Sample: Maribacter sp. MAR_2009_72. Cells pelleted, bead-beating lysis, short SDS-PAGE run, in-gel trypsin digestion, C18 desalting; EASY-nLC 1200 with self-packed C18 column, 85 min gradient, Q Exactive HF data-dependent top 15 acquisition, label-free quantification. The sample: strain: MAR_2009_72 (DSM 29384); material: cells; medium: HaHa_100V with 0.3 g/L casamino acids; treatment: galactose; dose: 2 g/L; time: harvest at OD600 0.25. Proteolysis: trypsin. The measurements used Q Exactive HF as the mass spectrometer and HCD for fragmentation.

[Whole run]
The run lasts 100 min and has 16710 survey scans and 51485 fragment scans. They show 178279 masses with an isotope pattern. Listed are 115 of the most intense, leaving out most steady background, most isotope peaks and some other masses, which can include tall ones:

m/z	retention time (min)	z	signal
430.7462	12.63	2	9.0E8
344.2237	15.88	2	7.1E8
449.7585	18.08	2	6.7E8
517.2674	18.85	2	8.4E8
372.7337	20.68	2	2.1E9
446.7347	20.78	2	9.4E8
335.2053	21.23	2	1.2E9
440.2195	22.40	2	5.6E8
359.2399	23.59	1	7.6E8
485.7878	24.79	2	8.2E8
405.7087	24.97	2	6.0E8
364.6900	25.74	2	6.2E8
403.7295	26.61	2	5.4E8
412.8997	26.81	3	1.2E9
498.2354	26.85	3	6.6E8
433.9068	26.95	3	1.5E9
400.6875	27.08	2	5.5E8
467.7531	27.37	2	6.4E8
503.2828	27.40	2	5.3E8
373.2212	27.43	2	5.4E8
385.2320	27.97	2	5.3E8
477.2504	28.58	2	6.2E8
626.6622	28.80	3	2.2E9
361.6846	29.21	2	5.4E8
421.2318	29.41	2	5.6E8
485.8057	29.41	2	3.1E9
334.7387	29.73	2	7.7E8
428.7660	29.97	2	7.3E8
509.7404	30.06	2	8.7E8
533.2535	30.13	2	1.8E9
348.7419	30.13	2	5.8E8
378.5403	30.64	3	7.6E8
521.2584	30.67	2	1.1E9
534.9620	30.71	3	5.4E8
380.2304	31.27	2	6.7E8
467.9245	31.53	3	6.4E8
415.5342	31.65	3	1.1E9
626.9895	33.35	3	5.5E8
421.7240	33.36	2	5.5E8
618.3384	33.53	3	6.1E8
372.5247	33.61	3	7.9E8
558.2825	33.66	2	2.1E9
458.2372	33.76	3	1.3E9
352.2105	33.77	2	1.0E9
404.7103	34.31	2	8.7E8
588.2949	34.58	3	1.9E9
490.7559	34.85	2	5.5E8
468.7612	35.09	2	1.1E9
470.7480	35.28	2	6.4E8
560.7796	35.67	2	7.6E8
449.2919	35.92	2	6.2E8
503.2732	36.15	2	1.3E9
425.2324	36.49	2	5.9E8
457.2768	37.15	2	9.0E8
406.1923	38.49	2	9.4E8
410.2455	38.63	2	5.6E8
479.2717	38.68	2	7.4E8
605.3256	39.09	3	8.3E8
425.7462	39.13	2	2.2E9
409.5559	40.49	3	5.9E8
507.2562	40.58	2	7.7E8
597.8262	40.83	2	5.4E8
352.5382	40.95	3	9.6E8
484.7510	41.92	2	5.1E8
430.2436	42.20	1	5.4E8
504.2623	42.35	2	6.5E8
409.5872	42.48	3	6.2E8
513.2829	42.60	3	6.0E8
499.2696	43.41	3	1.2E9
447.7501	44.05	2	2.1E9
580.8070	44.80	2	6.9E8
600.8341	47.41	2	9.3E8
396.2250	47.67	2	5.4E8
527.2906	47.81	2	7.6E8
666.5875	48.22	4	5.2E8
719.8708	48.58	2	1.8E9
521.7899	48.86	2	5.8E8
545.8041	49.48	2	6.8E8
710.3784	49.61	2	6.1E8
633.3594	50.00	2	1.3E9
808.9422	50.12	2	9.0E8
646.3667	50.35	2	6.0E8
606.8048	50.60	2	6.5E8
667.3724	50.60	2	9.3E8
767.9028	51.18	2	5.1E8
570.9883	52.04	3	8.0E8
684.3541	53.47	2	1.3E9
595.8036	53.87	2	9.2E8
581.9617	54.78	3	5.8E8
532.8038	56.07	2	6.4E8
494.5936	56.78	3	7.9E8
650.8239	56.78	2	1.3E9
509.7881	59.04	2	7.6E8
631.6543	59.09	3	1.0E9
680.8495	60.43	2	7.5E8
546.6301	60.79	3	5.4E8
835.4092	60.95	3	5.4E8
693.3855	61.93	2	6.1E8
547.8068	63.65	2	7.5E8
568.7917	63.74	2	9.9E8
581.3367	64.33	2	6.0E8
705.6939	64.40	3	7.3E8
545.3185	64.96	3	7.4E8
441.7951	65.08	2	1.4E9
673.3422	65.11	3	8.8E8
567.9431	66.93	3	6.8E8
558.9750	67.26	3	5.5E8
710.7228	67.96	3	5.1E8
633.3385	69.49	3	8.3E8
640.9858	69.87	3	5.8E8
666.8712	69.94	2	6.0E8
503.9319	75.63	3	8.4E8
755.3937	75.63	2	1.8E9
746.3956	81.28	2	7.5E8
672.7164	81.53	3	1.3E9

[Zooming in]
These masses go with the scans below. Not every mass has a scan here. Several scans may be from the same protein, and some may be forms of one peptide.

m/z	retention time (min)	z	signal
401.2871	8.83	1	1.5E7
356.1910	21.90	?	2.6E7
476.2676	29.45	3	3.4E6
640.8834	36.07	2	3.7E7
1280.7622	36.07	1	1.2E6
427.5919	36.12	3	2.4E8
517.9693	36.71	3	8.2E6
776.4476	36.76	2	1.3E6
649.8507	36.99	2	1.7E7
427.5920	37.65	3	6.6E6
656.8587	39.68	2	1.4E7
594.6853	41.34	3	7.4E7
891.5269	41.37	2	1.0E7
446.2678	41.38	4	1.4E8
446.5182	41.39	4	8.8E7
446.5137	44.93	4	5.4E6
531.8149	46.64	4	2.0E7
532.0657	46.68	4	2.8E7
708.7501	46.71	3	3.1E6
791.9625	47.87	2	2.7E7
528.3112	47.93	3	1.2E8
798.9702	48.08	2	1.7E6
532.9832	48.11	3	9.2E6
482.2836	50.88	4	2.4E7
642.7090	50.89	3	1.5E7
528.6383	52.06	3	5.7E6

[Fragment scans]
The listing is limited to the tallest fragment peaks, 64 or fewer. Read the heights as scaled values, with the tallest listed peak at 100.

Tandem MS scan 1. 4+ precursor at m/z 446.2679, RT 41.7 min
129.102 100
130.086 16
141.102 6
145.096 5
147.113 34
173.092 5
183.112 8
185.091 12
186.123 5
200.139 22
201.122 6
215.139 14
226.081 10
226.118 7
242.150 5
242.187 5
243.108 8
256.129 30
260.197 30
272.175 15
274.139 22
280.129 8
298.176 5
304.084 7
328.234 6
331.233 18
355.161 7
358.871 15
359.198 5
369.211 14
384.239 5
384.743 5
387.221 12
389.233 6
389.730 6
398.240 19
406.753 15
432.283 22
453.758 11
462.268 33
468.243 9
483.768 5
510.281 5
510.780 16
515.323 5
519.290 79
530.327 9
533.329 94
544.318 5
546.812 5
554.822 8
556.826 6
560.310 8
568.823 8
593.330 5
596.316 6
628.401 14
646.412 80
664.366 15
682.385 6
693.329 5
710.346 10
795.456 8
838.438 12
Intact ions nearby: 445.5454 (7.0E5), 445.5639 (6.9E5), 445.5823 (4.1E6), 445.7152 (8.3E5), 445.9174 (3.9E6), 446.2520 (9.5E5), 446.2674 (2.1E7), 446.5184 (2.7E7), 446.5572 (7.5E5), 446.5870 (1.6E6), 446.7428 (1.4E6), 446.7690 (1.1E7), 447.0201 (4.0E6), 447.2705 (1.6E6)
Matched peaks: 147.11: y1 +K, 260.20: y2 +L, 331.23: y3 +A, 432.28: y4 +T, 533.33: y5 +T, 646.41: y6 +L, 200.14: b2 +AK, 328.23: b3 +K, 682.39: b6 +PQE, 398.24: b7 2+ +L, 462.27: b8 2+ +Q, 519.29: b9 2+ +N, 568.82: b10 2+ +V, 129.10: y1-H2O, 130.09: y1-NH3, 242.19: y2-H2O, 515.32: y5-H2O, 628.40: y6-H2O, 183.11: b2-NH3, 389.23: b7-H2O 2+, 389.73: b7-NH3 2+, 453.76: b8-NH3 2+, 510.28: b9-H2O 2+, 510.78: b9-NH3 2+, 560.31: b10-NH3 2+, 145.10: internal-TA-CO, 173.09: internal-TA, 215.14: internal-LT, 226.12: internal-PQ, 242.15: internal-LQ, 243.11: internal-QN, 256.13: internal-TTA-H2O, 274.14: internal-TTA, 355.16: internal-PQE, 387.22: internal-LTTA, 468.24: internal-PQEL, 710.35: internal-PQELQN
Hits:
1. AKKPQELQNVLTTALK (firm)
From: Biopolymer transporter ExbD (V1I91_01705, A0ABU7IP97, Maribacter cobaltidurans)

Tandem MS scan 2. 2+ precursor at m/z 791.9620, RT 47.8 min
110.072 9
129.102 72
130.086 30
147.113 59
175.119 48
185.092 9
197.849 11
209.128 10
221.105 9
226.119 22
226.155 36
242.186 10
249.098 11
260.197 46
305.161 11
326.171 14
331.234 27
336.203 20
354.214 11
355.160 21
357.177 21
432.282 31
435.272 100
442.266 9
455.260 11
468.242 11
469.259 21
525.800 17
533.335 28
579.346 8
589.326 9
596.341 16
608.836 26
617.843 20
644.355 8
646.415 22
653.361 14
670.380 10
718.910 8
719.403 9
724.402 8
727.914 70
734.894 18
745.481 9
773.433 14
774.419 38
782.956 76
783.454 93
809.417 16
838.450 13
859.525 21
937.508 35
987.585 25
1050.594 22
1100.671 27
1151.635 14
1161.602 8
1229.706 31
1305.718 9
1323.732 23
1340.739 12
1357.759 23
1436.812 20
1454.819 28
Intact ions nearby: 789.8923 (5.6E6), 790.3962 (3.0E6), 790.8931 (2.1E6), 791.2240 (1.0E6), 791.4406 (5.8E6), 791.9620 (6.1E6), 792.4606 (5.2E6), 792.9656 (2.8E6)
Against scan 1, the neutral mass is about 199.13 Da lighter. The peaks in common include that scan's y1, y2, y3, y4, y5 and y6. Moved by the same mass, divided by the ion's charge: that scan's b10 2+ to 469.26 (b8 2+ here).
Matched peaks: 147.11: y1 +K, 260.20: y2 +L, 331.23: y3 +A, 432.28: y4 +T, 533.34: y5 +T, 646.42: y6 +L, 745.48: y7 +V, 859.53: y8 +N, 987.59: y9 +Q, 1100.67: y10 +L, 1229.71: y11 +E, 1357.76: y12 +Q, 1454.82: y13 +P, 727.91: y13 2+, 226.16: b2 +KP, 354.21: b3 +Q, 596.34: b5 +EL, 724.40: b6 +Q, 838.45: b7 +N, 937.51: b8 +V, 469.26: b8 2+, 1050.59: b9 +L, 525.80: b9 2+, 1151.64: b10 +T, 1323.73: b12 +TA, 1436.81: b13 +L, 718.91: b13 2+, 129.10: y1-H2O, 130.09: y1-NH3, 242.19: y2-H2O, 1340.74: y12-NH3, 670.38: y12-H2O 2+, 719.40: y13-NH3 2+, 209.13: b2-NH3, 336.20: b3-H2O, 617.84: b11-H2O 2+, 1305.72: b12-H2O, 653.36: b12-H2O 2+, 782.96: precursor-H2O 2+, 783.45: precursor-NH3 2+, 226.12: internal-PQ, 355.16: internal-PQE, 455.26: internal-LQNV, 468.24: internal-PQEL
Hits:
1. KPQELQNVLTTALK (firm)
From: Biopolymer transporter ExbD (V1I91_01705, A0ABU7IP97, Maribacter cobaltidurans)

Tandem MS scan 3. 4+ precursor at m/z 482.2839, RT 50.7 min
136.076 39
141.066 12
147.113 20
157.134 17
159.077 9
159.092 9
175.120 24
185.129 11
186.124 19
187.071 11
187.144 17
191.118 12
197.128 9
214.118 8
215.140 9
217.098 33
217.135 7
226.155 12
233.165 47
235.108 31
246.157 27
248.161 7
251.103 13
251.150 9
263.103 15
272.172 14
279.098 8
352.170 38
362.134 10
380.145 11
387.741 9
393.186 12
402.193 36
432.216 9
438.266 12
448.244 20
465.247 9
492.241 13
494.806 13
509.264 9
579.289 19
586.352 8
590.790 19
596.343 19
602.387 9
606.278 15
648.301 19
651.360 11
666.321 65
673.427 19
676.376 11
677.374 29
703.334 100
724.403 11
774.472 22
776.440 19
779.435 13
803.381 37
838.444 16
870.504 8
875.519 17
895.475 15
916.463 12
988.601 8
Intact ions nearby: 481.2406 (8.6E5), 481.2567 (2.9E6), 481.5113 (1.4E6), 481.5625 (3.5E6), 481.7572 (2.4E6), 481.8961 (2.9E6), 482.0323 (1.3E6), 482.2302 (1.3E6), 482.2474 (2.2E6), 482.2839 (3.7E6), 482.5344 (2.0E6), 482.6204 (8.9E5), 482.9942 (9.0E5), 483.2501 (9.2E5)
Matched peaks: 147.11: y1 +K, 602.39: y5, 673.43: y6 +A, 774.47: y7 +T, 387.74: y7 2+, 875.52: y8 +T, 438.27: y8 2+, 988.60: y9 +L, 494.81: y9 2+, 226.16: b2 +KP, 596.34: b5 +QEL, 724.40: b6 +Q, 838.44: b7 +N, 465.25: b4-H2O
Hits:
1. KPQELQNVLTTALKVDK at M+1 (firm)
From: Biopolymer transporter ExbD (V1I91_01705, A0ABU7IP97, Maribacter cobaltidurans)

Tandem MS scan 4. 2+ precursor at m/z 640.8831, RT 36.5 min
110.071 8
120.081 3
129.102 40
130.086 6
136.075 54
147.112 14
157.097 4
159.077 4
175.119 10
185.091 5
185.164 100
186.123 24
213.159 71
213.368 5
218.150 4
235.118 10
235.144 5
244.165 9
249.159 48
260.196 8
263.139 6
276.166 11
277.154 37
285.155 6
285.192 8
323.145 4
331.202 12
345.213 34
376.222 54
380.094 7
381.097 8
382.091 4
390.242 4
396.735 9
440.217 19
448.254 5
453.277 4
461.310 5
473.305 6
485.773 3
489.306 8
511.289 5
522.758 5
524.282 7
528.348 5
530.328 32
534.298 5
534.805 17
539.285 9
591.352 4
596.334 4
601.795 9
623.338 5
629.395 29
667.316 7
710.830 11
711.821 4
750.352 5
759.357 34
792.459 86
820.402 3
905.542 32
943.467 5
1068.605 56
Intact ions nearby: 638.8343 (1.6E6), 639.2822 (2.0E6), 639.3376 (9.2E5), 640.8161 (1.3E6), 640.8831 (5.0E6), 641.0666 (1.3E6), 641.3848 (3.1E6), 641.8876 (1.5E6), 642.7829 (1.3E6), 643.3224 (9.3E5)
Matched peaks: 147.11: y1 +K, 345.21: y3 +PT, 473.31: y4 +K, 530.33: y5 +G, 629.40: y6 +V, 792.46: y7 +Y, 396.74: y7 2+, 905.54: y8 +I, 453.28: y8 2+, 1068.61: y9 +Y, 534.81: y9 2+, 591.35: y10 2+ +I, 213.16: b2 +VI, 376.22: b3 +Y, 489.31: b4 +I, 129.10: y1-H2O, 130.09: y1-NH3, 185.16: a2, 461.31: a4, 157.10: internal-VG, 186.12: internal-GK, 235.14: internal-YV-CO, 249.16: internal-IY-CO, 263.14: internal-YV, 277.15: internal-IY, 285.19: internal-VGK, 440.22: internal-YIY, 448.25: internal-YVGK, 539.29: internal-YIYV, 136.08: Y immonium
Hits:
1. VIYIYVGKPTK (firm)
From: Biopolymer transporter ExbD (V1I91_01705, A0ABU7IP97, Maribacter cobaltidurans)

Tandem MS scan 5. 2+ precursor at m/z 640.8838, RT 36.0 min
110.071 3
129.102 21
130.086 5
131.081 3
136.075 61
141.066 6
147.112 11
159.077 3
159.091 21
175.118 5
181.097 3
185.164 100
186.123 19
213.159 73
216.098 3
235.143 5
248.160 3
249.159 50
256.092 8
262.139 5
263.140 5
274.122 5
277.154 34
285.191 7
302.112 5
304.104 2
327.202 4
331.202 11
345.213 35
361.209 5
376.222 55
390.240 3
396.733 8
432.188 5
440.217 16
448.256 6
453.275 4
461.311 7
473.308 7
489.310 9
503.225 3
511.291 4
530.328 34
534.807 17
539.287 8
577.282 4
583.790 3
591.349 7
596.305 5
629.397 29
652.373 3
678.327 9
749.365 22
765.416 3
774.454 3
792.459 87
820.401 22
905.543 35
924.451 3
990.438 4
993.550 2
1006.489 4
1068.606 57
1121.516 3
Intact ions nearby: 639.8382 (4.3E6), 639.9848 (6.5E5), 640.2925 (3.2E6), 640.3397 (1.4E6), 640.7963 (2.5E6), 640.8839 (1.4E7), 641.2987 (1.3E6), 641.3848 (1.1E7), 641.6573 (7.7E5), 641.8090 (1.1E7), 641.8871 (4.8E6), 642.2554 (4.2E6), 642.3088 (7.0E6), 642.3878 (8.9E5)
The same precursor as scan 4. The peaks in common include that scan's y6, y7, y7 2+, y8, y8 2+, y9, y9 2+ and y10 2+.
Matched peaks: 147.11: y1 +K, 248.16: y2 +T, 345.21: y3 +P, 473.31: y4 +K, 530.33: y5 +G, 629.40: y6 +V, 792.46: y7 +Y, 396.73: y7 2+, 905.54: y8 +I, 453.28: y8 2+, 1068.61: y9 +Y, 534.81: y9 2+, 591.35: y10 2+ +I, 213.16: b2 +VI, 376.22: b3 +Y, 489.31: b4 +I, 652.37: b5 +Y, 129.10: y1-H2O, 130.09: y1-NH3, 327.20: y3-H2O, 774.45: y7-H2O, 185.16: a2, 461.31: a4, 186.12: internal-GK, 235.14: internal-YV-CO, 249.16: internal-IY-CO, 263.14: internal-YV, 277.15: internal-IY, 285.19: internal-VGK, 390.24: internal-IYI, 440.22: internal-YIY, 448.26: internal-YVGK, 539.29: internal-YIYV, 136.08: Y immonium
Hits:
1. VIYIYVGKPTK (firm)
From: Biopolymer transporter ExbD (V1I91_01705, A0ABU7IP97, Maribacter cobaltidurans)

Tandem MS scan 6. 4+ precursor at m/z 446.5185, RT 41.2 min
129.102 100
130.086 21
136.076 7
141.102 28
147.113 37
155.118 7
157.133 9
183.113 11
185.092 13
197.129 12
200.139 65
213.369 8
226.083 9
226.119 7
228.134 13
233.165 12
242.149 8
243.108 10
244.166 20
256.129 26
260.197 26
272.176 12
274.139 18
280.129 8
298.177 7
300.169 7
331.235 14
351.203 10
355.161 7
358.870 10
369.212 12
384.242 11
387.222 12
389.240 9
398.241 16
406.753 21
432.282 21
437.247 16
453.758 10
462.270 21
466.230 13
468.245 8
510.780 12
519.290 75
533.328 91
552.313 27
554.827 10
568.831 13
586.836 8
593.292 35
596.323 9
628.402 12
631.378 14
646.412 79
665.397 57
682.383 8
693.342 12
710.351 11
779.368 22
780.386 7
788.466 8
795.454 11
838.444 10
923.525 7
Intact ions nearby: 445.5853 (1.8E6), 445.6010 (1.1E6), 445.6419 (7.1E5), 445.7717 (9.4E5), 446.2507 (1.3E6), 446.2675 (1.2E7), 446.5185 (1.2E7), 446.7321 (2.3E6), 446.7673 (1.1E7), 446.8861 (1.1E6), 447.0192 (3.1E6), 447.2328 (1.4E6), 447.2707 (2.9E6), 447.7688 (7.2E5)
Matched peaks: 147.11: y1 +K, 260.20: y2 +L, 331.24: y3 +A, 432.28: y4 +T, 533.33: y5 +T, 646.41: y6 +L, 200.14: b2 +AK, 682.38: b6, 228.13: b6 3+, 398.24: b7 2+ +L, 923.53: b8 +Q, 462.27: b8 2+, 519.29: b9 2+ +N, 568.83: b10 2+ +V, 129.10: y1-H2O, 130.09: y1-NH3, 628.40: y6-H2O, 183.11: b2-NH3, 389.24: b7-H2O 2+, 453.76: b8-NH3 2+, 510.78: b9-NH3 2+, 226.12: internal-PQ, 242.15: internal-LQ, 243.11: internal-QN, 256.13: internal-TTA-H2O, 274.14: internal-TTA, 355.16: internal-PQE, 387.22: internal-LTTA, 468.25: internal-PQEL, 710.35: internal-PQELQN
Hits:
1. AKKPQELQNVLTTALK at M+1 (firm)
From: Biopolymer transporter ExbD (V1I91_01705, A0ABU7IP97, Maribacter cobaltidurans)

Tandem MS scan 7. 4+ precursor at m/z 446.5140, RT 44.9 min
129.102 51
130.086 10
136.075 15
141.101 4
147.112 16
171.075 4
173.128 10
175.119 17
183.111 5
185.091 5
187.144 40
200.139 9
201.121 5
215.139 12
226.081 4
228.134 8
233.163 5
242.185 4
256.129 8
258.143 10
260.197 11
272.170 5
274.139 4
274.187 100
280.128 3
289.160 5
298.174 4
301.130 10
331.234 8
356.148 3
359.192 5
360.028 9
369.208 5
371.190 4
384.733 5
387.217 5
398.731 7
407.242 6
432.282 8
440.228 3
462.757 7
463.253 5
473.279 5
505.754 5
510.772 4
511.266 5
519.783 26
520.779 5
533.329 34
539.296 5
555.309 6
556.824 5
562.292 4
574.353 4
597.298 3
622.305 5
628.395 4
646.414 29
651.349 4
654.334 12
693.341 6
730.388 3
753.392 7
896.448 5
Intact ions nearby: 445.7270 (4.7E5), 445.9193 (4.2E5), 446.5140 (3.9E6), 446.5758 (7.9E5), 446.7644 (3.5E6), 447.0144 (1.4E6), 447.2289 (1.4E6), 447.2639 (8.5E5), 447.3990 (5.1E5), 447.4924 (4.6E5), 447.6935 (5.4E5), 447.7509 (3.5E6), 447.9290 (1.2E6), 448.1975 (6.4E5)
Relative to scan 1, this peptide measures about 0.98 Da heavier. Recurring here: that scan's b2, y1, y2, y3, y4, y5 and y6. Moved by the same mass, divided by the ion's charge: scan 1's b7 2+ to 398.73, b8 2+ to 462.76, b9 2+ to 519.78.
Matched peaks: 147.11: y1 +K, 260.20: y2 +L, 331.23: y3 +A, 432.28: y4 +T, 533.33: y5 +T, 646.41: y6 +L, 200.14: b2 +AK, 398.73: b7 2+, 462.76: b8 2+ +Q, 519.78: b9 2+ +N, 129.10: y1-H2O, 130.09: y1-NH3, 242.19: y2-H2O, 628.40: y6-H2O, 183.11: b2-NH3, 510.77: b9-H2O 2+, 511.27: b9-NH3 2+, 256.13: internal-TTA-H2O, 274.14: internal-TTA, 356.15: internal-PQ[Deamidated]E, 371.19: internal-ELQ
Hits:
1. AKKPQ[Deamidated]ELQNVLTTALK (fair)
2. AKKPQELQ[Deamidated]NVLTTALK (speculative)
From: Biopolymer transporter ExbD (V1I91_01705, A0ABU7IP97, Maribacter cobaltidurans)

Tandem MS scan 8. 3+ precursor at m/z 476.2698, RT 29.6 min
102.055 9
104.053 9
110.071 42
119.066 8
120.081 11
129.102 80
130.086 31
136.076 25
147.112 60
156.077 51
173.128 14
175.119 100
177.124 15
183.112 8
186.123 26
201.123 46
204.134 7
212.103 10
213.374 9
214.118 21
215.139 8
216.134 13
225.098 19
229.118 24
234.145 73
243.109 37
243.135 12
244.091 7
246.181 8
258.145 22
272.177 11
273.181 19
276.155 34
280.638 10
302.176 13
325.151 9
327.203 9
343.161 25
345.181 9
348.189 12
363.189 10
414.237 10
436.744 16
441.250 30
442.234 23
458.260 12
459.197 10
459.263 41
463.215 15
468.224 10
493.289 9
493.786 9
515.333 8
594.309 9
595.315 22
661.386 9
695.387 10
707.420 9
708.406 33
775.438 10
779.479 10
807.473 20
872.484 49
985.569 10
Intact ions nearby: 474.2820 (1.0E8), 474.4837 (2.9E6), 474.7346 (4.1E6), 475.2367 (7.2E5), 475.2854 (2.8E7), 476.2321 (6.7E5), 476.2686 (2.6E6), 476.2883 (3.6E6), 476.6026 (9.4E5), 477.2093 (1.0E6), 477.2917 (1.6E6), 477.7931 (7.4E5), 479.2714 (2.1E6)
Matched peaks: 147.11: y1 +K, 661.39: y6, 775.44: y7 +N, 872.48: y8 +P, 436.74: y8 2+, 985.57: y9 +L, 493.29: y9 2+, 229.12: b2 +VE, 343.16: b3 +N, 442.23: b4 +V, 129.10: y1-H2O, 130.09: y1-NH3, 325.15: b3-H2O, 201.12: a2, 414.24: a4, 327.20: internal-NVL, 102.06: E immonium, 493.79: y9 2+ iso1
Hits:
1. VENVLPNASEVKK (firm)
From: a variant or close relative of Biopolymer transporter ExbD (V1I91_01705, A0ABU7IP97, Maribacter cobaltidurans)

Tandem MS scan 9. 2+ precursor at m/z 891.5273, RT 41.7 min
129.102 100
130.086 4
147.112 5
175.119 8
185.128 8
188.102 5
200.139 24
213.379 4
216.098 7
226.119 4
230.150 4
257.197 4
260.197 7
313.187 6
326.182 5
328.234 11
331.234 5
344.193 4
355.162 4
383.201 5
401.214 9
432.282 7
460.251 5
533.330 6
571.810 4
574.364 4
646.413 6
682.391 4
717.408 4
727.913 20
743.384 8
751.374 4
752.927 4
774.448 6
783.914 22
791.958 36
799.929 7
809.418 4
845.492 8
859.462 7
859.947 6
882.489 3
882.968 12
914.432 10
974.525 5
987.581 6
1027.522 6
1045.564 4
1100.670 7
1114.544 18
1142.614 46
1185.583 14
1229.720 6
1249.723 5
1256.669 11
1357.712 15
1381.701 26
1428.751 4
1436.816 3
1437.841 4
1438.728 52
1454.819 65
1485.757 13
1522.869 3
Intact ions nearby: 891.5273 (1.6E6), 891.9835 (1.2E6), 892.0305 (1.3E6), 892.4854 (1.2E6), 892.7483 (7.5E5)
The same neutral mass as scan 1, in a different charge state and at about the same time. Recurring here: that scan's b3, b6, y1, y2, y3, y4, y5 and y6.
Matched peaks: 147.11: y1 +K, 260.20: y2 +L, 331.23: y3 +A, 432.28: y4 +T, 533.33: y5 +T, 646.41: y6 +L, 987.58: y9 +QNV, 1100.67: y10 +L, 1229.72: y11 +E, 1454.82: y13 +PQ, 727.91: y13 2+, 791.96: y14 2+ +K, 200.14: b2 +AK, 328.23: b3 +K, 682.39: b6 +PQE, 1249.72: b11, 1522.87: b14 +TTA, 129.10: y1-H2O, 130.09: y1-NH3, 1436.82: y13-H2O, 717.41: b13-H2O 2+, 752.93: b14-H2O 2+, 355.16: internal-PQE
Hits:
1. AKKPQELQNVLTTALK (firm)
From: Biopolymer transporter ExbD (V1I91_01705, A0ABU7IP97, Maribacter cobaltidurans)
Likely co-fragmented peptide: NTKGPVASIYYQGLDR/2 at m/z 891.46, with 175.12: y1, 216.10: b2, 344.19: b3, 401.21: b4, 460.25: y4, 751.37: y6, 914.43: y7, 1027.52: y8, 1185.58: y10, 1381.70: y12, 1438.73: y13

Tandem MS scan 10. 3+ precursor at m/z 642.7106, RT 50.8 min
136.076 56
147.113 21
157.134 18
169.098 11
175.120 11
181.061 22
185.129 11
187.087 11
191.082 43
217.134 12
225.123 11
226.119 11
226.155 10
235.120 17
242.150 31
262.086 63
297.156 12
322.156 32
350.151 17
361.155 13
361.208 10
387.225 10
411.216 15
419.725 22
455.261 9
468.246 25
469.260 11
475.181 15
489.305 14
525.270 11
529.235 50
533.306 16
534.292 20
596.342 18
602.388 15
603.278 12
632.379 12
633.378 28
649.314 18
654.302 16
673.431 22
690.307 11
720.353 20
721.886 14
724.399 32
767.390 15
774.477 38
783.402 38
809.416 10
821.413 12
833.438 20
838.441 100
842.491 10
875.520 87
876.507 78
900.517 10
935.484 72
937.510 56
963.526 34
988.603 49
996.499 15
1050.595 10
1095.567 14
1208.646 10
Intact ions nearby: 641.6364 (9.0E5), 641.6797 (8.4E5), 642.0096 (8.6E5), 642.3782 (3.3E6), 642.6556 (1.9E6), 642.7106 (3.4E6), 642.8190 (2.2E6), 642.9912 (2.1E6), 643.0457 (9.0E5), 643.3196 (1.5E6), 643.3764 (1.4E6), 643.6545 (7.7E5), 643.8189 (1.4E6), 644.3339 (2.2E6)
Matched peaks: 147.11: y1 +K, 361.21: y3 +VD, 489.31: y4 +K, 602.39: y5 +L, 673.43: y6 +A, 774.48: y7 +T, 875.52: y8 +T, 988.60: y9 +L, 226.16: b2 +KP, 596.34: b5 +QEL, 724.40: b6 +Q, 838.44: b7 +N, 419.73: b7 2+, 937.51: b8 +V, 469.26: b8 2+, 1050.60: b9 +L, 169.10: b3-NH3 2+, 821.41: b7-NH3, 411.22: b7-NH3 2+, 387.23: internal-LTTA, 455.26: internal-LQNV, 468.25: internal-PQEL
Hits:
1. KPQELQNVLTTALKVDK at M+1 (firm)
From: Biopolymer transporter ExbD (V1I91_01705, A0ABU7IP97, Maribacter cobaltidurans)

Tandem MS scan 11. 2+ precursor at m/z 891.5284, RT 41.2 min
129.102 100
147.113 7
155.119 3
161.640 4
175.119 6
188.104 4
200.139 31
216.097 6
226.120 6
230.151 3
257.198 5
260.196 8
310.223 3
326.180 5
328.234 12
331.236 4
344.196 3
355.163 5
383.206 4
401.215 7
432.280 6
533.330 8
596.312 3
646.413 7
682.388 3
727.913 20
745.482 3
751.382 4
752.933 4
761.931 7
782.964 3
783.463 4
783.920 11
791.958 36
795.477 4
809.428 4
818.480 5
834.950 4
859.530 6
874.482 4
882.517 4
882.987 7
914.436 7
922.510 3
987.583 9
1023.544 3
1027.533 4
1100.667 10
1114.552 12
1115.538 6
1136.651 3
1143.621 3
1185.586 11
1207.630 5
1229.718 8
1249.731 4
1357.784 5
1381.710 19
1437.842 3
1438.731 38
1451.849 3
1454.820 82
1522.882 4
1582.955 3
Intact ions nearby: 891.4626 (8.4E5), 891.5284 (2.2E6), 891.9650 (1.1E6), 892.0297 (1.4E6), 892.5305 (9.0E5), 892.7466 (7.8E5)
Same neutral mass as scan 1, in a different charge state and at about the same time. Recurring here: that scan's b3, b6, y1, y2, y3, y4, y5 and y6.
Matched peaks: 147.11: y1 +K, 260.20: y2 +L, 331.24: y3 +A, 432.28: y4 +T, 533.33: y5 +T, 646.41: y6 +L, 745.48: y7 +V, 859.53: y8 +N, 987.58: y9 +Q, 1100.67: y10 +L, 1229.72: y11 +E, 1357.78: y12 +Q, 1454.82: y13 +P, 727.91: y13 2+, 791.96: y14 2+ +K, 200.14: b2 +AK, 328.23: b3 +K, 682.39: b6 +PQE, 795.48: b7 +L, 1136.65: b10 +QNV, 1249.73: b11 +L, 1451.85: b13 +TT, 1522.88: b14 +A, 761.93: b14 2+, 818.48: b15 2+ +L, 129.10: y1-H2O, 782.96: y14-H2O 2+, 783.46: y14-NH3 2+, 310.22: b3-H2O, 752.93: b14-H2O 2+, 882.52: precursor-H2O 2+, 226.12: internal-PQ, 257.20: internal-KK, 355.16: internal-PQE
Hits:
1. AKKPQELQNVLTTALK (firm)
From: Biopolymer transporter ExbD (V1I91_01705, A0ABU7IP97, Maribacter cobaltidurans)
Likely co-fragmented peptide: NTKGPVASIYYQGLDR/2 at m/z 891.46, with 175.12: y1, 216.10: b2, 401.22: b4, 914.44: y7, 1114.55: y9, 1185.59: y10, 1381.71: y12, 1438.73: y13

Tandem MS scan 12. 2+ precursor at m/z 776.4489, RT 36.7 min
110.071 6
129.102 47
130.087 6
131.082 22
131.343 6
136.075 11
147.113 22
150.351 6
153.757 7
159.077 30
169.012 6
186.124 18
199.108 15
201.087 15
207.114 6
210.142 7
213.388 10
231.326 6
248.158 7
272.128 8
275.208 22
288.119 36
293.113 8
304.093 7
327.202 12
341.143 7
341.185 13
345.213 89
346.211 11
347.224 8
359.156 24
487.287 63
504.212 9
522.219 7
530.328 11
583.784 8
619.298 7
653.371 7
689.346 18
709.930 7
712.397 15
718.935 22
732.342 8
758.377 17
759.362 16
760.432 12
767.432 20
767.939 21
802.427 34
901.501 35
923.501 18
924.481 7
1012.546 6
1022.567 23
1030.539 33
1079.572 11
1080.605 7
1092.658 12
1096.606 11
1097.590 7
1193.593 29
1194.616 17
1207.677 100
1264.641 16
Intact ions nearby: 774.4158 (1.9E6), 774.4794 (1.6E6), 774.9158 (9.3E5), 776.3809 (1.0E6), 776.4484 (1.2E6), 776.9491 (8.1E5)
Against scan 5, the neutral mass is about 271.13 Da heavier. Recurring here: scan 5's y1, y2, y3 and y5. Moved by the same mass: that scan's b4 to 760.43 (b6 here), b5 to 923.50 (b7 here).
Matched peaks: 147.11: y1 +K, 248.16: y2 +T, 345.21: y3 +P, 530.33: y5 +GK, 718.94: y12 2+, 760.43: b6, 923.50: b7 +Y, 1022.57: b8 +V, 1079.57: b9 +G, 1207.68: b10 +K, 129.10: y1-H2O, 130.09: y1-NH3, 327.20: y3-H2O, 709.93: y12-H2O 2+, 767.43: precursor-H2O 2+, 767.94: precursor-NH3 2+, 136.08: Y immonium
Hits:
1. DRVIYIYVGKPTK (firm)
From: Biopolymer transporter ExbD (V1I91_01705, A0ABU7IP97, Maribacter cobaltidurans)
Likely co-fragmented peptide: SAEAYEVLSDPDKK/2 at m/z 776.38, with 159.08: b2, 275.21: y2, 288.12: b3, 359.16: b4, 487.29: y4, 522.22: b5, 689.35: y6, 802.43: y7, 901.50: y8, 1030.54: y9, 1264.64: y11

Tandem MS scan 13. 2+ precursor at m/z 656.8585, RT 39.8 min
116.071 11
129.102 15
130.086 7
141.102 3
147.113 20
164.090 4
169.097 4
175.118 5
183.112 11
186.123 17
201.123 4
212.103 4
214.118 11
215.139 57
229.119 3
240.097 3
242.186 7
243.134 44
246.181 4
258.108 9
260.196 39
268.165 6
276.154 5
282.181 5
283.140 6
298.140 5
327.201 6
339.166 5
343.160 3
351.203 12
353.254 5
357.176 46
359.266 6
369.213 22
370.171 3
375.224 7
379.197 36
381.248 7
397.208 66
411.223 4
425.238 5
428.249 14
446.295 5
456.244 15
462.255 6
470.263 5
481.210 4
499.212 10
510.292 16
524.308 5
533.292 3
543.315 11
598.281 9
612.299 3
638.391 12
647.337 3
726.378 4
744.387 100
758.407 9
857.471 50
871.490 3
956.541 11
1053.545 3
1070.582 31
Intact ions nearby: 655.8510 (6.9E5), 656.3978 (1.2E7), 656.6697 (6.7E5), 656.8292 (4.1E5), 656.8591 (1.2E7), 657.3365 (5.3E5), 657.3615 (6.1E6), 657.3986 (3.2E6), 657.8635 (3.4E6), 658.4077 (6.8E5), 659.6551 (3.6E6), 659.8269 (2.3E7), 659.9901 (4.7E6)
Matched peaks: 147.11: y1 +K, 246.18: y2 +V, 375.22: y3 +E, 462.26: y4 +S, 533.29: y5 +A, 647.34: y6 +N, 744.39: y7 +P, 857.47: y8 +L, 956.54: y9 +V, 1070.58: y10 +N, 243.13: b2 +VE[Methyl], 357.18: b3 +N, 456.24: b4 +V, 129.10: y1-H2O, 130.09: y1-NH3, 726.38: y7-H2O, 470.26: y9-NH3 2+, 339.17: b3-H2O, 215.14: a2, 428.25: a4, 186.12: internal-NV-CO, 201.12: internal-EV-CO, 212.10: internal-PN, 214.12: internal-NV, 229.12: internal-EV, 240.10: internal-E[Methyl]N-H2O, 258.11: internal-E[Methyl]N, 283.14: internal-PNA, 327.20: internal-NVL, 370.17: internal-PNAS, 499.21: internal-PNASE, 598.28: internal-PNASEV
Hits:
1. VE[Methyl]NVLPNASEVK (good)
From: a variant or close relative of Biopolymer transporter ExbD (V1I91_01705, A0ABU7IP97, Maribacter cobaltidurans)

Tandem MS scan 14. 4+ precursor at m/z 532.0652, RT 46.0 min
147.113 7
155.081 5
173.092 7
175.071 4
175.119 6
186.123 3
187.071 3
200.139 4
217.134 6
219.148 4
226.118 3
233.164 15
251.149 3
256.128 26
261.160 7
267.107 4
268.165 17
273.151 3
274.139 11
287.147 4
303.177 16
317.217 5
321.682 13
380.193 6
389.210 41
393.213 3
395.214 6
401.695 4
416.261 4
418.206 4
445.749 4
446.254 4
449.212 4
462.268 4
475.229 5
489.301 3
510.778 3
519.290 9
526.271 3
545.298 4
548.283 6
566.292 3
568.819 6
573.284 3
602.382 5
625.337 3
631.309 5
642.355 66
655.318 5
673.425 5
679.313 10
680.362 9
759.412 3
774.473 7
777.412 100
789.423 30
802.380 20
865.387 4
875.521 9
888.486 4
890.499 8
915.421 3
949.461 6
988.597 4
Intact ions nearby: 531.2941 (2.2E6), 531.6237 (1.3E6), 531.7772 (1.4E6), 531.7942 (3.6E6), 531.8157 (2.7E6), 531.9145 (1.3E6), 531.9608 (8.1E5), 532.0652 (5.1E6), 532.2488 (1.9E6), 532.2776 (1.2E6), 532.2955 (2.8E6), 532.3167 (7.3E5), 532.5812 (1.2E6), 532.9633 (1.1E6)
Matched peaks: 147.11: y1 +K, 489.30: y4 +KVD, 602.38: y5 +L, 673.43: y6 +A, 774.47: y7 +T, 875.52: y8 +T, 988.60: y9 +L, 200.14: b2 +AK, 462.27: b8 2+, 519.29: b9 2+ +N, 568.82: b10 2+ +V, 890.50: y16-NH3 2+, 510.78: b9-NH3 2+
Hits:
1. AKKPQELQNVLTTALKVDK at M+1 (good)
From: Biopolymer transporter ExbD (V1I91_01705, A0ABU7IP97, Maribacter cobaltidurans)

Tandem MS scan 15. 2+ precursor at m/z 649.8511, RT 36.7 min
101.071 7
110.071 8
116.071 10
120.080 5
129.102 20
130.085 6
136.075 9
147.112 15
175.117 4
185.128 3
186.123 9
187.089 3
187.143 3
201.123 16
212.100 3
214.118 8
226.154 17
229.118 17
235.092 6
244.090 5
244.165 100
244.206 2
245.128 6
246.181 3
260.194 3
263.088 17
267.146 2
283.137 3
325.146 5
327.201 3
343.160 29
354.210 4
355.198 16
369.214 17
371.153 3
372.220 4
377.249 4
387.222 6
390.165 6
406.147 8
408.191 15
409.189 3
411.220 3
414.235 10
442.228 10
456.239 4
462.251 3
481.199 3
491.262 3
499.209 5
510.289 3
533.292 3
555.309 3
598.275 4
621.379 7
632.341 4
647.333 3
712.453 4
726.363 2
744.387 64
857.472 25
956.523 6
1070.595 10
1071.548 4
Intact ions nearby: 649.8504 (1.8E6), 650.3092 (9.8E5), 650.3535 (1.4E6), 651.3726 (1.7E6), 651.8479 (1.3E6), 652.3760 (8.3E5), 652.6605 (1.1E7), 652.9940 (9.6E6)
Compared with scan 13, this peptide measures about 14.01 Da lighter. The peaks in common include scan 13's y1, y2, y4, y5, y6, y7, y8 and y10. Shifted by that mass: scan 13's b2 to 229.12, b3 to 343.16, b4 to 442.23.
Matched peaks: 147.11: y1 +K, 246.18: y2 +V, 462.25: y4 +SE, 533.29: y5 +A, 647.33: y6 +N, 744.39: y7 +P, 857.47: y8 +L, 1070.60: y10 +NV, 229.12: b2 +VE, 343.16: b3 +N, 442.23: b4 +V, 555.31: b5 +L, 129.10: y1-H2O, 130.09: y1-NH3, 325.15: b3-H2O, 201.12: a2, 414.24: a4, 283.14: internal-PNA, 327.20: internal-NVL
Hits:
1. VENVLPNASEVK (firm)
From: a variant or close relative of Biopolymer transporter ExbD (V1I91_01705, A0ABU7IP97, Maribacter cobaltidurans)

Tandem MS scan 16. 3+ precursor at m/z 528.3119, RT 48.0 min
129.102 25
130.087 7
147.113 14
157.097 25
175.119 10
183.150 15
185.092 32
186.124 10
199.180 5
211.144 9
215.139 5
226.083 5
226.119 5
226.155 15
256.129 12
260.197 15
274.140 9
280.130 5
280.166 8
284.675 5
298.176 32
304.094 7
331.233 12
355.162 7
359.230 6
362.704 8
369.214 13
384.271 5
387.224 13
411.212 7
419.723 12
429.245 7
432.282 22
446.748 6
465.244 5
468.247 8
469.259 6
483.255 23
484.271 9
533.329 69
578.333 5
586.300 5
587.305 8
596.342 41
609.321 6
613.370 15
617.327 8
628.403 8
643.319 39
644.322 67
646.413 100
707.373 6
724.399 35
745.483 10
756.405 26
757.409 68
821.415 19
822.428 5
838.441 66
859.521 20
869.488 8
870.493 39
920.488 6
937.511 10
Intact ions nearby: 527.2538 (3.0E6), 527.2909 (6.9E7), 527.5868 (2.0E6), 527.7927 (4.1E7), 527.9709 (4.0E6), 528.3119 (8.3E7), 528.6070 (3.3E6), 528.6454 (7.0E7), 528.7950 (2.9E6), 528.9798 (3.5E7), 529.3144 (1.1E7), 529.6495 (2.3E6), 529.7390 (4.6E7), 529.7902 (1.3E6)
The same neutral mass as scan 2, at another charge and at about the same time. The peaks in common include scan 2's y1, y2, y3, y4, y5, y6, y7 and y8.
Matched peaks: 147.11: y1 +K, 260.20: y2 +L, 331.23: y3 +A, 432.28: y4 +T, 533.33: y5 +T, 646.41: y6 +L, 745.48: y7 +V, 859.52: y8 +N, 226.16: b2 +KP, 483.26: b4 +QE, 596.34: b5 +L, 724.40: b6 +Q, 362.70: b6 2+, 838.44: b7 +N, 419.72: b7 2+, 937.51: b8 +V, 469.26: b8 2+, 129.10: y1-H2O, 130.09: y1-NH3, 628.40: y6-H2O, 465.24: b4-H2O, 578.33: b5-H2O, 707.37: b6-NH3, 821.42: b7-NH3, 411.21: b7-NH3 2+, 920.49: b8-NH3, 215.14: internal-LT, 226.12: internal-PQ, 256.13: internal-TTA-H2O, 274.14: internal-TTA, 355.16: internal-PQE, 387.22: internal-LTTA, 468.25: internal-PQEL
Hits:
1. KPQELQNVLTTALK (firm)
From: Biopolymer transporter ExbD (V1I91_01705, A0ABU7IP97, Maribacter cobaltidurans)
Likely co-fragmented peptide: SPIIGTFYR/2 at m/z 527.29, with 175.12: y1, 185.09: b2, 298.18: b3, 586.30: y4, 643.32: y5, 756.41: y6, 869.49: y7

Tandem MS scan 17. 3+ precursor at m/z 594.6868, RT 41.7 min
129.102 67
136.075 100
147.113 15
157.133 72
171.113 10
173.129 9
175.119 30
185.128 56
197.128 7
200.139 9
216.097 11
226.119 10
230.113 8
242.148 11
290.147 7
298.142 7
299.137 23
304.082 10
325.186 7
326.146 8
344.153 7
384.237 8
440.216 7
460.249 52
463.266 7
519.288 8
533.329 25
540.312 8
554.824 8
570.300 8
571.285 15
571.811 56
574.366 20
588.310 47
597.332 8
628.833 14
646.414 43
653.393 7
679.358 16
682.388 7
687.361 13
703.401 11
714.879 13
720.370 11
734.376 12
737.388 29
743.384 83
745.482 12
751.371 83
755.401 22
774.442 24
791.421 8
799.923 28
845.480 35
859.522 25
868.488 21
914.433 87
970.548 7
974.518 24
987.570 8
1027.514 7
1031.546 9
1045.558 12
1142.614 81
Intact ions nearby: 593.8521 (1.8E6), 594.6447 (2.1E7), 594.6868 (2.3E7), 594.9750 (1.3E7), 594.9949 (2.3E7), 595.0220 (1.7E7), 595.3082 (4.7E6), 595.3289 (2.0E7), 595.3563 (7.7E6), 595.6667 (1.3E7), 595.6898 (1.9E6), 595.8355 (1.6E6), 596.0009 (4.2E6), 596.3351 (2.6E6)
The same neutral mass as scan 9, at another charge and at about the same time. Recurring here: scan 9's b2, b6, y1, y5 and y6.
Matched peaks: 147.11: y1 +K, 533.33: y5, 646.41: y6 +L, 745.48: y7 +V, 859.52: y8 +N, 200.14: b2 +AK, 682.39: b6, 519.29: b9 2+ +LQN, 129.10: y1-H2O, 970.55: y9-NH3
Hits:
1. AKKPQELQNVLTTALK (good)
From: Biopolymer transporter ExbD (V1I91_01705, A0ABU7IP97, Maribacter cobaltidurans)
Likely co-fragmented peptide: NTKGPVASIYYQGLDR/3 at m/z 594.64, with 175.12: y1, 216.10: b2, 290.15: y2, 460.25: y4, 588.31: y5, 597.33: b6, 751.37: y6, 755.40: b8, 868.49: b9, 914.43: y7, 1027.51: y8, 1031.55: b10

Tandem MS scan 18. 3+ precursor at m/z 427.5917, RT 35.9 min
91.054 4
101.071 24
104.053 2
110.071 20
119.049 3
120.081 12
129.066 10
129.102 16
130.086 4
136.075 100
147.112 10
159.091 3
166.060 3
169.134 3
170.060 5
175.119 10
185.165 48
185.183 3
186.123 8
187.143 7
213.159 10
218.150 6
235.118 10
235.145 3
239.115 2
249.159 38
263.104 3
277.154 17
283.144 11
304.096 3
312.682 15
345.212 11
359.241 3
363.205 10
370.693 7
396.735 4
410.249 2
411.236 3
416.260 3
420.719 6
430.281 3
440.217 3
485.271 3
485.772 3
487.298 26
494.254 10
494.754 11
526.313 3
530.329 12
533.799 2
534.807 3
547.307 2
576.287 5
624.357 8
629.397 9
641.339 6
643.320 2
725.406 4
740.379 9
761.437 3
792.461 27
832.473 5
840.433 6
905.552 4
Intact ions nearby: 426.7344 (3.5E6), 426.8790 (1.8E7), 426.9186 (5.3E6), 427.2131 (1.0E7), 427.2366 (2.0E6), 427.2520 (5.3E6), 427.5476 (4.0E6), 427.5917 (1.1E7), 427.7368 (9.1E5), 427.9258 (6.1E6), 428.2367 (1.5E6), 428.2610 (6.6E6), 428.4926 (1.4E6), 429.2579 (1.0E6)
Same neutral mass as scan 5, at another charge and at about the same time. Shared peaks include that scan's y1, y3, y5, y6, y7, y7 2+, y8 and y9 2+.
Matched peaks: 147.11: y1 +K, 345.21: y3 +PT, 530.33: y5 +GK, 629.40: y6 +V, 792.46: y7 +Y, 396.74: y7 2+, 905.55: y8 +I, 534.81: y9 2+ +Y, 213.16: b2 +VI, 129.10: y1-H2O, 130.09: y1-NH3, 185.17: a2, 440.22: internal-YIY, 136.08: Y immonium
Hits:
1. VIYIYVGKPTK (firm)
From: Biopolymer transporter ExbD (V1I91_01705, A0ABU7IP97, Maribacter cobaltidurans)

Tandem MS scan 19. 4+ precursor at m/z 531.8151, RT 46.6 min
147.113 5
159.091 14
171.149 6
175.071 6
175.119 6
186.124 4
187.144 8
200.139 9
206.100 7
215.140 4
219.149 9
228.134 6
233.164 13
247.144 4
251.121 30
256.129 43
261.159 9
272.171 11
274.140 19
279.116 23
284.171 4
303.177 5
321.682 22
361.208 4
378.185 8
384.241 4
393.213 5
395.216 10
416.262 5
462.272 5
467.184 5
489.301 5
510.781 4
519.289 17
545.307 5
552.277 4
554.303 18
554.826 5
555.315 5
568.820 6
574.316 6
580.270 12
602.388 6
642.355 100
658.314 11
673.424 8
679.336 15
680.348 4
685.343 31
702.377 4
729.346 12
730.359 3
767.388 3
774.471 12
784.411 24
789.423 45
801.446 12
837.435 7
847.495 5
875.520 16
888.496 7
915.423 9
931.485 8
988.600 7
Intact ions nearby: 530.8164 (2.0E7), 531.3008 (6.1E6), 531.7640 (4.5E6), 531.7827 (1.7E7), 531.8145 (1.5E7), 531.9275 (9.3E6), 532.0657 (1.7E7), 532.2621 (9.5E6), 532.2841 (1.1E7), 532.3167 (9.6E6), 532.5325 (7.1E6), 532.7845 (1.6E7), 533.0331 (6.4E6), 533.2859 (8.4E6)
Against scan 1, the neutral mass is about 342.19 Da heavier. Shared peaks include scan 1's b2, b8 2+, b9 2+, b10 2+ and y1. Moved by the same mass: scan 1's y2 to 602.39 (y5 here), y3 to 673.42 (y6 here), y4 to 774.47 (y7 here), y5 to 875.52 (y8 here), y6 to 988.60 (y9 here).
Matched peaks: 147.11: y1 +K, 361.21: y3 +VD, 489.30: y4 +K, 602.39: y5 +L, 673.42: y6 +A, 774.47: y7 +T, 875.52: y8 +T, 988.60: y9 +L, 200.14: b2 +AK, 228.13: b6 3+, 462.27: b8 2+ +LQ, 519.29: b9 2+ +N, 568.82: b10 2+ +V, 510.78: b9-NH3 2+
Hits:
1. AKKPQELQNVLTTALKVDK (good)
From: Biopolymer transporter ExbD (V1I91_01705, A0ABU7IP97, Maribacter cobaltidurans)
Likely co-fragmented peptide: SSVFPELQR/2 at m/z 531.78, with 175.07: b2, 175.12: y1, 274.14: b3, 303.18: y2, 416.26: y3, 545.31: y4, 642.36: y5, 789.42: y6, 888.50: y7

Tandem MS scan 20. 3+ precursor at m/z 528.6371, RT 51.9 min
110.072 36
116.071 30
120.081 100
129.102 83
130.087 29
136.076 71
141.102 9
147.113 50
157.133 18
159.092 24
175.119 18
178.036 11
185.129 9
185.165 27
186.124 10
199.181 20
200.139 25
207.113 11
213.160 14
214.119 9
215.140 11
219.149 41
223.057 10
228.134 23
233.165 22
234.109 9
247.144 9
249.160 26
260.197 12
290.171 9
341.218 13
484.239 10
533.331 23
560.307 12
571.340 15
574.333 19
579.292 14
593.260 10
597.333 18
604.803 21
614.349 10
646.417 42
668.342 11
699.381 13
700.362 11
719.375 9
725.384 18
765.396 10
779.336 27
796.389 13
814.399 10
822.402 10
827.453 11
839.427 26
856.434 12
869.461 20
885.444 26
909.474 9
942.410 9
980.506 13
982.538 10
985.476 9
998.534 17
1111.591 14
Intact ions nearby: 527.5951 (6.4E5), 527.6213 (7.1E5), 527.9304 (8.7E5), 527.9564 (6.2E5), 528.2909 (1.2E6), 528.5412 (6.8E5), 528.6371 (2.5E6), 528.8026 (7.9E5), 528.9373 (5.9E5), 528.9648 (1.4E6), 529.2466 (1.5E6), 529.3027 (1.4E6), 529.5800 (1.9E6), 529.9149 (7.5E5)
Compared with scan 16, the neutral mass is about 0.98 Da heavier. The peaks in common include that scan's y1, y2, y5 and y6. Moved by the same mass: that scan's b4 to 484.24, b6 to 725.38, b7 to 839.43.
Matched peaks: 147.11: y1 +K, 260.20: y2 +L, 533.33: y5 +TTA, 646.42: y6 +L, 484.24: b4, 725.38: b6 +LQ, 839.43: b7 +N, 129.10: y1-H2O, 130.09: y1-NH3, 234.11: b4-NH3 2+, 822.40: b7-NH3
Hits:
1. KPQ[Deamidated]ELQNVLTTALK (good)
From: Biopolymer transporter ExbD (V1I91_01705, A0ABU7IP97, Maribacter cobaltidurans)

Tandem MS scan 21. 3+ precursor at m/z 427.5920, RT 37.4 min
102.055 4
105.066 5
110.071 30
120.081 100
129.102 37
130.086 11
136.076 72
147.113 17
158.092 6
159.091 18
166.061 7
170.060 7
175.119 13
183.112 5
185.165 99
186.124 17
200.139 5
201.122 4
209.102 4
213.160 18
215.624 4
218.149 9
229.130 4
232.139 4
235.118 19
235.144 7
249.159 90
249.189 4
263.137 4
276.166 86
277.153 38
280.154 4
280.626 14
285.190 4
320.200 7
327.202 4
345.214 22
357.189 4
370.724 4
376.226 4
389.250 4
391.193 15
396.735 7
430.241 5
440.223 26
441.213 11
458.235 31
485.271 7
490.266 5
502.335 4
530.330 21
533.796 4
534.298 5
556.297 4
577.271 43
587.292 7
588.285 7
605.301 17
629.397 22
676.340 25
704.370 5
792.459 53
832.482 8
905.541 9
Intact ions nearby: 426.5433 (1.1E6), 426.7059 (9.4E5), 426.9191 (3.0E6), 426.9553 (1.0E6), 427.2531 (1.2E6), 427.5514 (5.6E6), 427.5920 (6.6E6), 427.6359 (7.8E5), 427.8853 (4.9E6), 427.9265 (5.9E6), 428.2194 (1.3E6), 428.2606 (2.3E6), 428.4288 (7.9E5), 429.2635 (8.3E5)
The same precursor as scan 18, but 2 min later. Shared peaks include scan 18's b2, y1, y3, y5, y6, y7, y7 2+ and y8.
Matched peaks: 147.11: y1 +K, 345.21: y3 +PT, 530.33: y5 +GK, 629.40: y6 +V, 792.46: y7 +Y, 396.74: y7 2+, 905.54: y8 +I, 213.16: b2 +VI, 376.23: b3 +Y, 129.10: y1-H2O, 130.09: y1-NH3, 327.20: y3-H2O, 185.17: a2, 285.19: internal-VGK, 136.08: Y immonium
Hits:
1. VIYIYVGKPTK (firm)
From: Biopolymer transporter ExbD (V1I91_01705, A0ABU7IP97, Maribacter cobaltidurans)
Likely co-fragmented peptide: KGGNTFVWDTR/3 at m/z 427.55, with 175.12: y1, 186.12: b2, 276.17: y2, 357.19: b4, 391.19: y3, 458.24: b5, 577.27: y4, 605.30: b6, 676.34: y5, 704.37: b7

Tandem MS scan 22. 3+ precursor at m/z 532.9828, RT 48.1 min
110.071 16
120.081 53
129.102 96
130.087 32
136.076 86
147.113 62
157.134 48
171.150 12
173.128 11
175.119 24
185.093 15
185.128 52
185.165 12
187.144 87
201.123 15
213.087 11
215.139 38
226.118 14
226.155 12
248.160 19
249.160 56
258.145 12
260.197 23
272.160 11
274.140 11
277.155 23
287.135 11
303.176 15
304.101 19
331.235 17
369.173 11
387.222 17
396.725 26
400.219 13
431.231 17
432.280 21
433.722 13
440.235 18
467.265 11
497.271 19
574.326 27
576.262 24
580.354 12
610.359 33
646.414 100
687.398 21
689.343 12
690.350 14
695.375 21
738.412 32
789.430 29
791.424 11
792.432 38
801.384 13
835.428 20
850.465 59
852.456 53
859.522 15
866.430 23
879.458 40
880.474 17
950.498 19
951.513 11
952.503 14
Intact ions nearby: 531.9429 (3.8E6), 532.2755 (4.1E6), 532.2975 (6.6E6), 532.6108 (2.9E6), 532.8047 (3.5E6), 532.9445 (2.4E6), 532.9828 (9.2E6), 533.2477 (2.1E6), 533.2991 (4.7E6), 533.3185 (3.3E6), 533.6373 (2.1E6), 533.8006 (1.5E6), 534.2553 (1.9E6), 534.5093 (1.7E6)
Compared with scan 16, the neutral mass is about 14.01 Da heavier. Shared peaks include scan 16's b2, y1, y2, y3, y4, y6 and y8. Shifted by that mass: that scan's b4 to 497.27, b5 to 610.36, b6 to 738.41, b7 to 852.46, b8 to 951.51.
Matched peaks: 147.11: y1 +K, 260.20: y2 +L, 331.24: y3 +A, 432.28: y4 +T, 646.41: y6 +LT, 859.52: y8 +NV, 226.16: b2 +KP, 497.27: b4 +QE[Methyl], 610.36: b5 +L, 738.41: b6 +Q, 852.46: b7 +N, 951.51: b8 +V, 129.10: y1-H2O, 130.09: y1-NH3, 835.43: b7-NH3, 467.27: b8-H2O 2+, 574.33: b10-H2O 2+, 274.14: internal-TTA, 387.22: internal-LTTA
Hits:
1. KPQE[Methyl]LQNVLTTALK (good)
From: Biopolymer transporter ExbD (V1I91_01705, A0ABU7IP97, Maribacter cobaltidurans)

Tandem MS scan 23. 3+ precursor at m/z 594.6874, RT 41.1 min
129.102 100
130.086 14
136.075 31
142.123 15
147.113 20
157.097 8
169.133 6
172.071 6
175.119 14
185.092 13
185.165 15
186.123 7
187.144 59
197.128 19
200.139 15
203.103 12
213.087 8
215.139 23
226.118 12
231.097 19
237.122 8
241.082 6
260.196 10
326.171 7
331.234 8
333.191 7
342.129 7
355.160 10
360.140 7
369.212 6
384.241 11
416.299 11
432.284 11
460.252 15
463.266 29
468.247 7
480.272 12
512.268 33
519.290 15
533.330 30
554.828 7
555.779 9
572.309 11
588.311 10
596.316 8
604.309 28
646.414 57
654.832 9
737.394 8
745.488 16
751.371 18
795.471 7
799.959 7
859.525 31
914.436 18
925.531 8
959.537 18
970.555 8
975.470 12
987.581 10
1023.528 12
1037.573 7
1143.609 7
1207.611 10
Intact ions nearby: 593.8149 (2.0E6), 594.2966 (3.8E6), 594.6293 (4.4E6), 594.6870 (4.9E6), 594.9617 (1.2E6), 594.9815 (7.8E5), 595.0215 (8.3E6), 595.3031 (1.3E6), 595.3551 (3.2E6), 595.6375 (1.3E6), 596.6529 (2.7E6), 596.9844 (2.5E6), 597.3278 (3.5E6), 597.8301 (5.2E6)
Same neutral mass as scan 9, at another charge. Shared peaks include scan 9's b2, y1, y2, y3, y4, y5, y6 and y9.
Matched peaks: 147.11: y1 +K, 260.20: y2 +L, 331.23: y3 +A, 432.28: y4 +T, 533.33: y5 +T, 646.41: y6 +L, 745.49: y7 +V, 859.53: y8 +N, 987.58: y9 +Q, 200.14: b2 +AK, 795.47: b7, 1037.57: b9 +QN, 519.29: b9 2+, 129.10: y1-H2O, 130.09: y1-NH3, 970.56: y9-NH3, 355.16: internal-PQE, 468.25: internal-PQEL
Hits:
1. AKKPQELQNVLTTALK (firm)
From: Biopolymer transporter ExbD (V1I91_01705, A0ABU7IP97, Maribacter cobaltidurans)
Likely co-fragmented peptide: NTKGPVASIYYQGLDR/3 at m/z 594.64, with 175.12: y1, 460.25: y4, 588.31: y5, 751.37: y6, 914.44: y7

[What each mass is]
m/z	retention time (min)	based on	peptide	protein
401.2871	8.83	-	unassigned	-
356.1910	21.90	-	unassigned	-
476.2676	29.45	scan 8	VENVLPNASEVKK	a variant or close relative of Biopolymer transporter ExbD (A0ABU7IP97)
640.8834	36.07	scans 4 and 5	VIYIYVGKPTK	Biopolymer transporter ExbD (A0ABU7IP97)
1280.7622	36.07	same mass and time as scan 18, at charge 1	VIYIYVGKPTK	Biopolymer transporter ExbD (A0ABU7IP97)
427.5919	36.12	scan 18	VIYIYVGKPTK	Biopolymer transporter ExbD (A0ABU7IP97)
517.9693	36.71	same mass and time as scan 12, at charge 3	DRVIYIYVGKPTK	Biopolymer transporter ExbD (A0ABU7IP97)
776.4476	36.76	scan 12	DRVIYIYVGKPTK	Biopolymer transporter ExbD (A0ABU7IP97)
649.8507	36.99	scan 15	VENVLPNASEVK	a variant or close relative of Biopolymer transporter ExbD (A0ABU7IP97)
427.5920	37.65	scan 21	VIYIYVGKPTK	Biopolymer transporter ExbD (A0ABU7IP97)
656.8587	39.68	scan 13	VE[Methyl]NVLPNASEVK	a variant or close relative of Biopolymer transporter ExbD (A0ABU7IP97)
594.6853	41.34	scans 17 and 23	AKKPQELQNVLTTALK	Biopolymer transporter ExbD (A0ABU7IP97)
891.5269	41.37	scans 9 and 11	AKKPQELQNVLTTALK	Biopolymer transporter ExbD (A0ABU7IP97)
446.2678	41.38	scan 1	AKKPQELQNVLTTALK	Biopolymer transporter ExbD (A0ABU7IP97)
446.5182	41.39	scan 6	AKKPQELQNVLTTALK at M+1	Biopolymer transporter ExbD (A0ABU7IP97)
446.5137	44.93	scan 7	AKKPQ[Deamidated]ELQNVLTTALK (site uncertain)	Biopolymer transporter ExbD (A0ABU7IP97)
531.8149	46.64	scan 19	AKKPQELQNVLTTALKVDK	Biopolymer transporter ExbD (A0ABU7IP97)
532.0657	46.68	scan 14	AKKPQELQNVLTTALKVDK at M+1	Biopolymer transporter ExbD (A0ABU7IP97)
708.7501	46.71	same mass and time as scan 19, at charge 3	AKKPQELQNVLTTALKVDK	Biopolymer transporter ExbD (A0ABU7IP97)
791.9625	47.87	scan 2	KPQELQNVLTTALK	Biopolymer transporter ExbD (A0ABU7IP97)
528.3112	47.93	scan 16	KPQELQNVLTTALK	Biopolymer transporter ExbD (A0ABU7IP97)
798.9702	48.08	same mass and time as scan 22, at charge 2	KPQE[Methyl]LQNVLTTALK	Biopolymer transporter ExbD (A0ABU7IP97)
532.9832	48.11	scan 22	KPQE[Methyl]LQNVLTTALK	Biopolymer transporter ExbD (A0ABU7IP97)
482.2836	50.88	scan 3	KPQELQNVLTTALKVDK at M+1	Biopolymer transporter ExbD (A0ABU7IP97)
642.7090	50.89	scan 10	KPQELQNVLTTALKVDK at M+1	Biopolymer transporter ExbD (A0ABU7IP97)
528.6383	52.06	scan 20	KPQ[Deamidated]ELQNVLTTALK	Biopolymer transporter ExbD (A0ABU7IP97)

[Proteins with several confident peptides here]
- Scans 1, 2, 3, 4, 5, 6, 7, 8, 9, 10, 11, 12, 13, 14, 15, 16, 17, 18, 19, 20, 21, 22 and 23: 8 peptides of Biopolymer transporter ExbD (V1I91_01705, A0ABU7IP97, Maribacter cobaltidurans) or of its close relatives.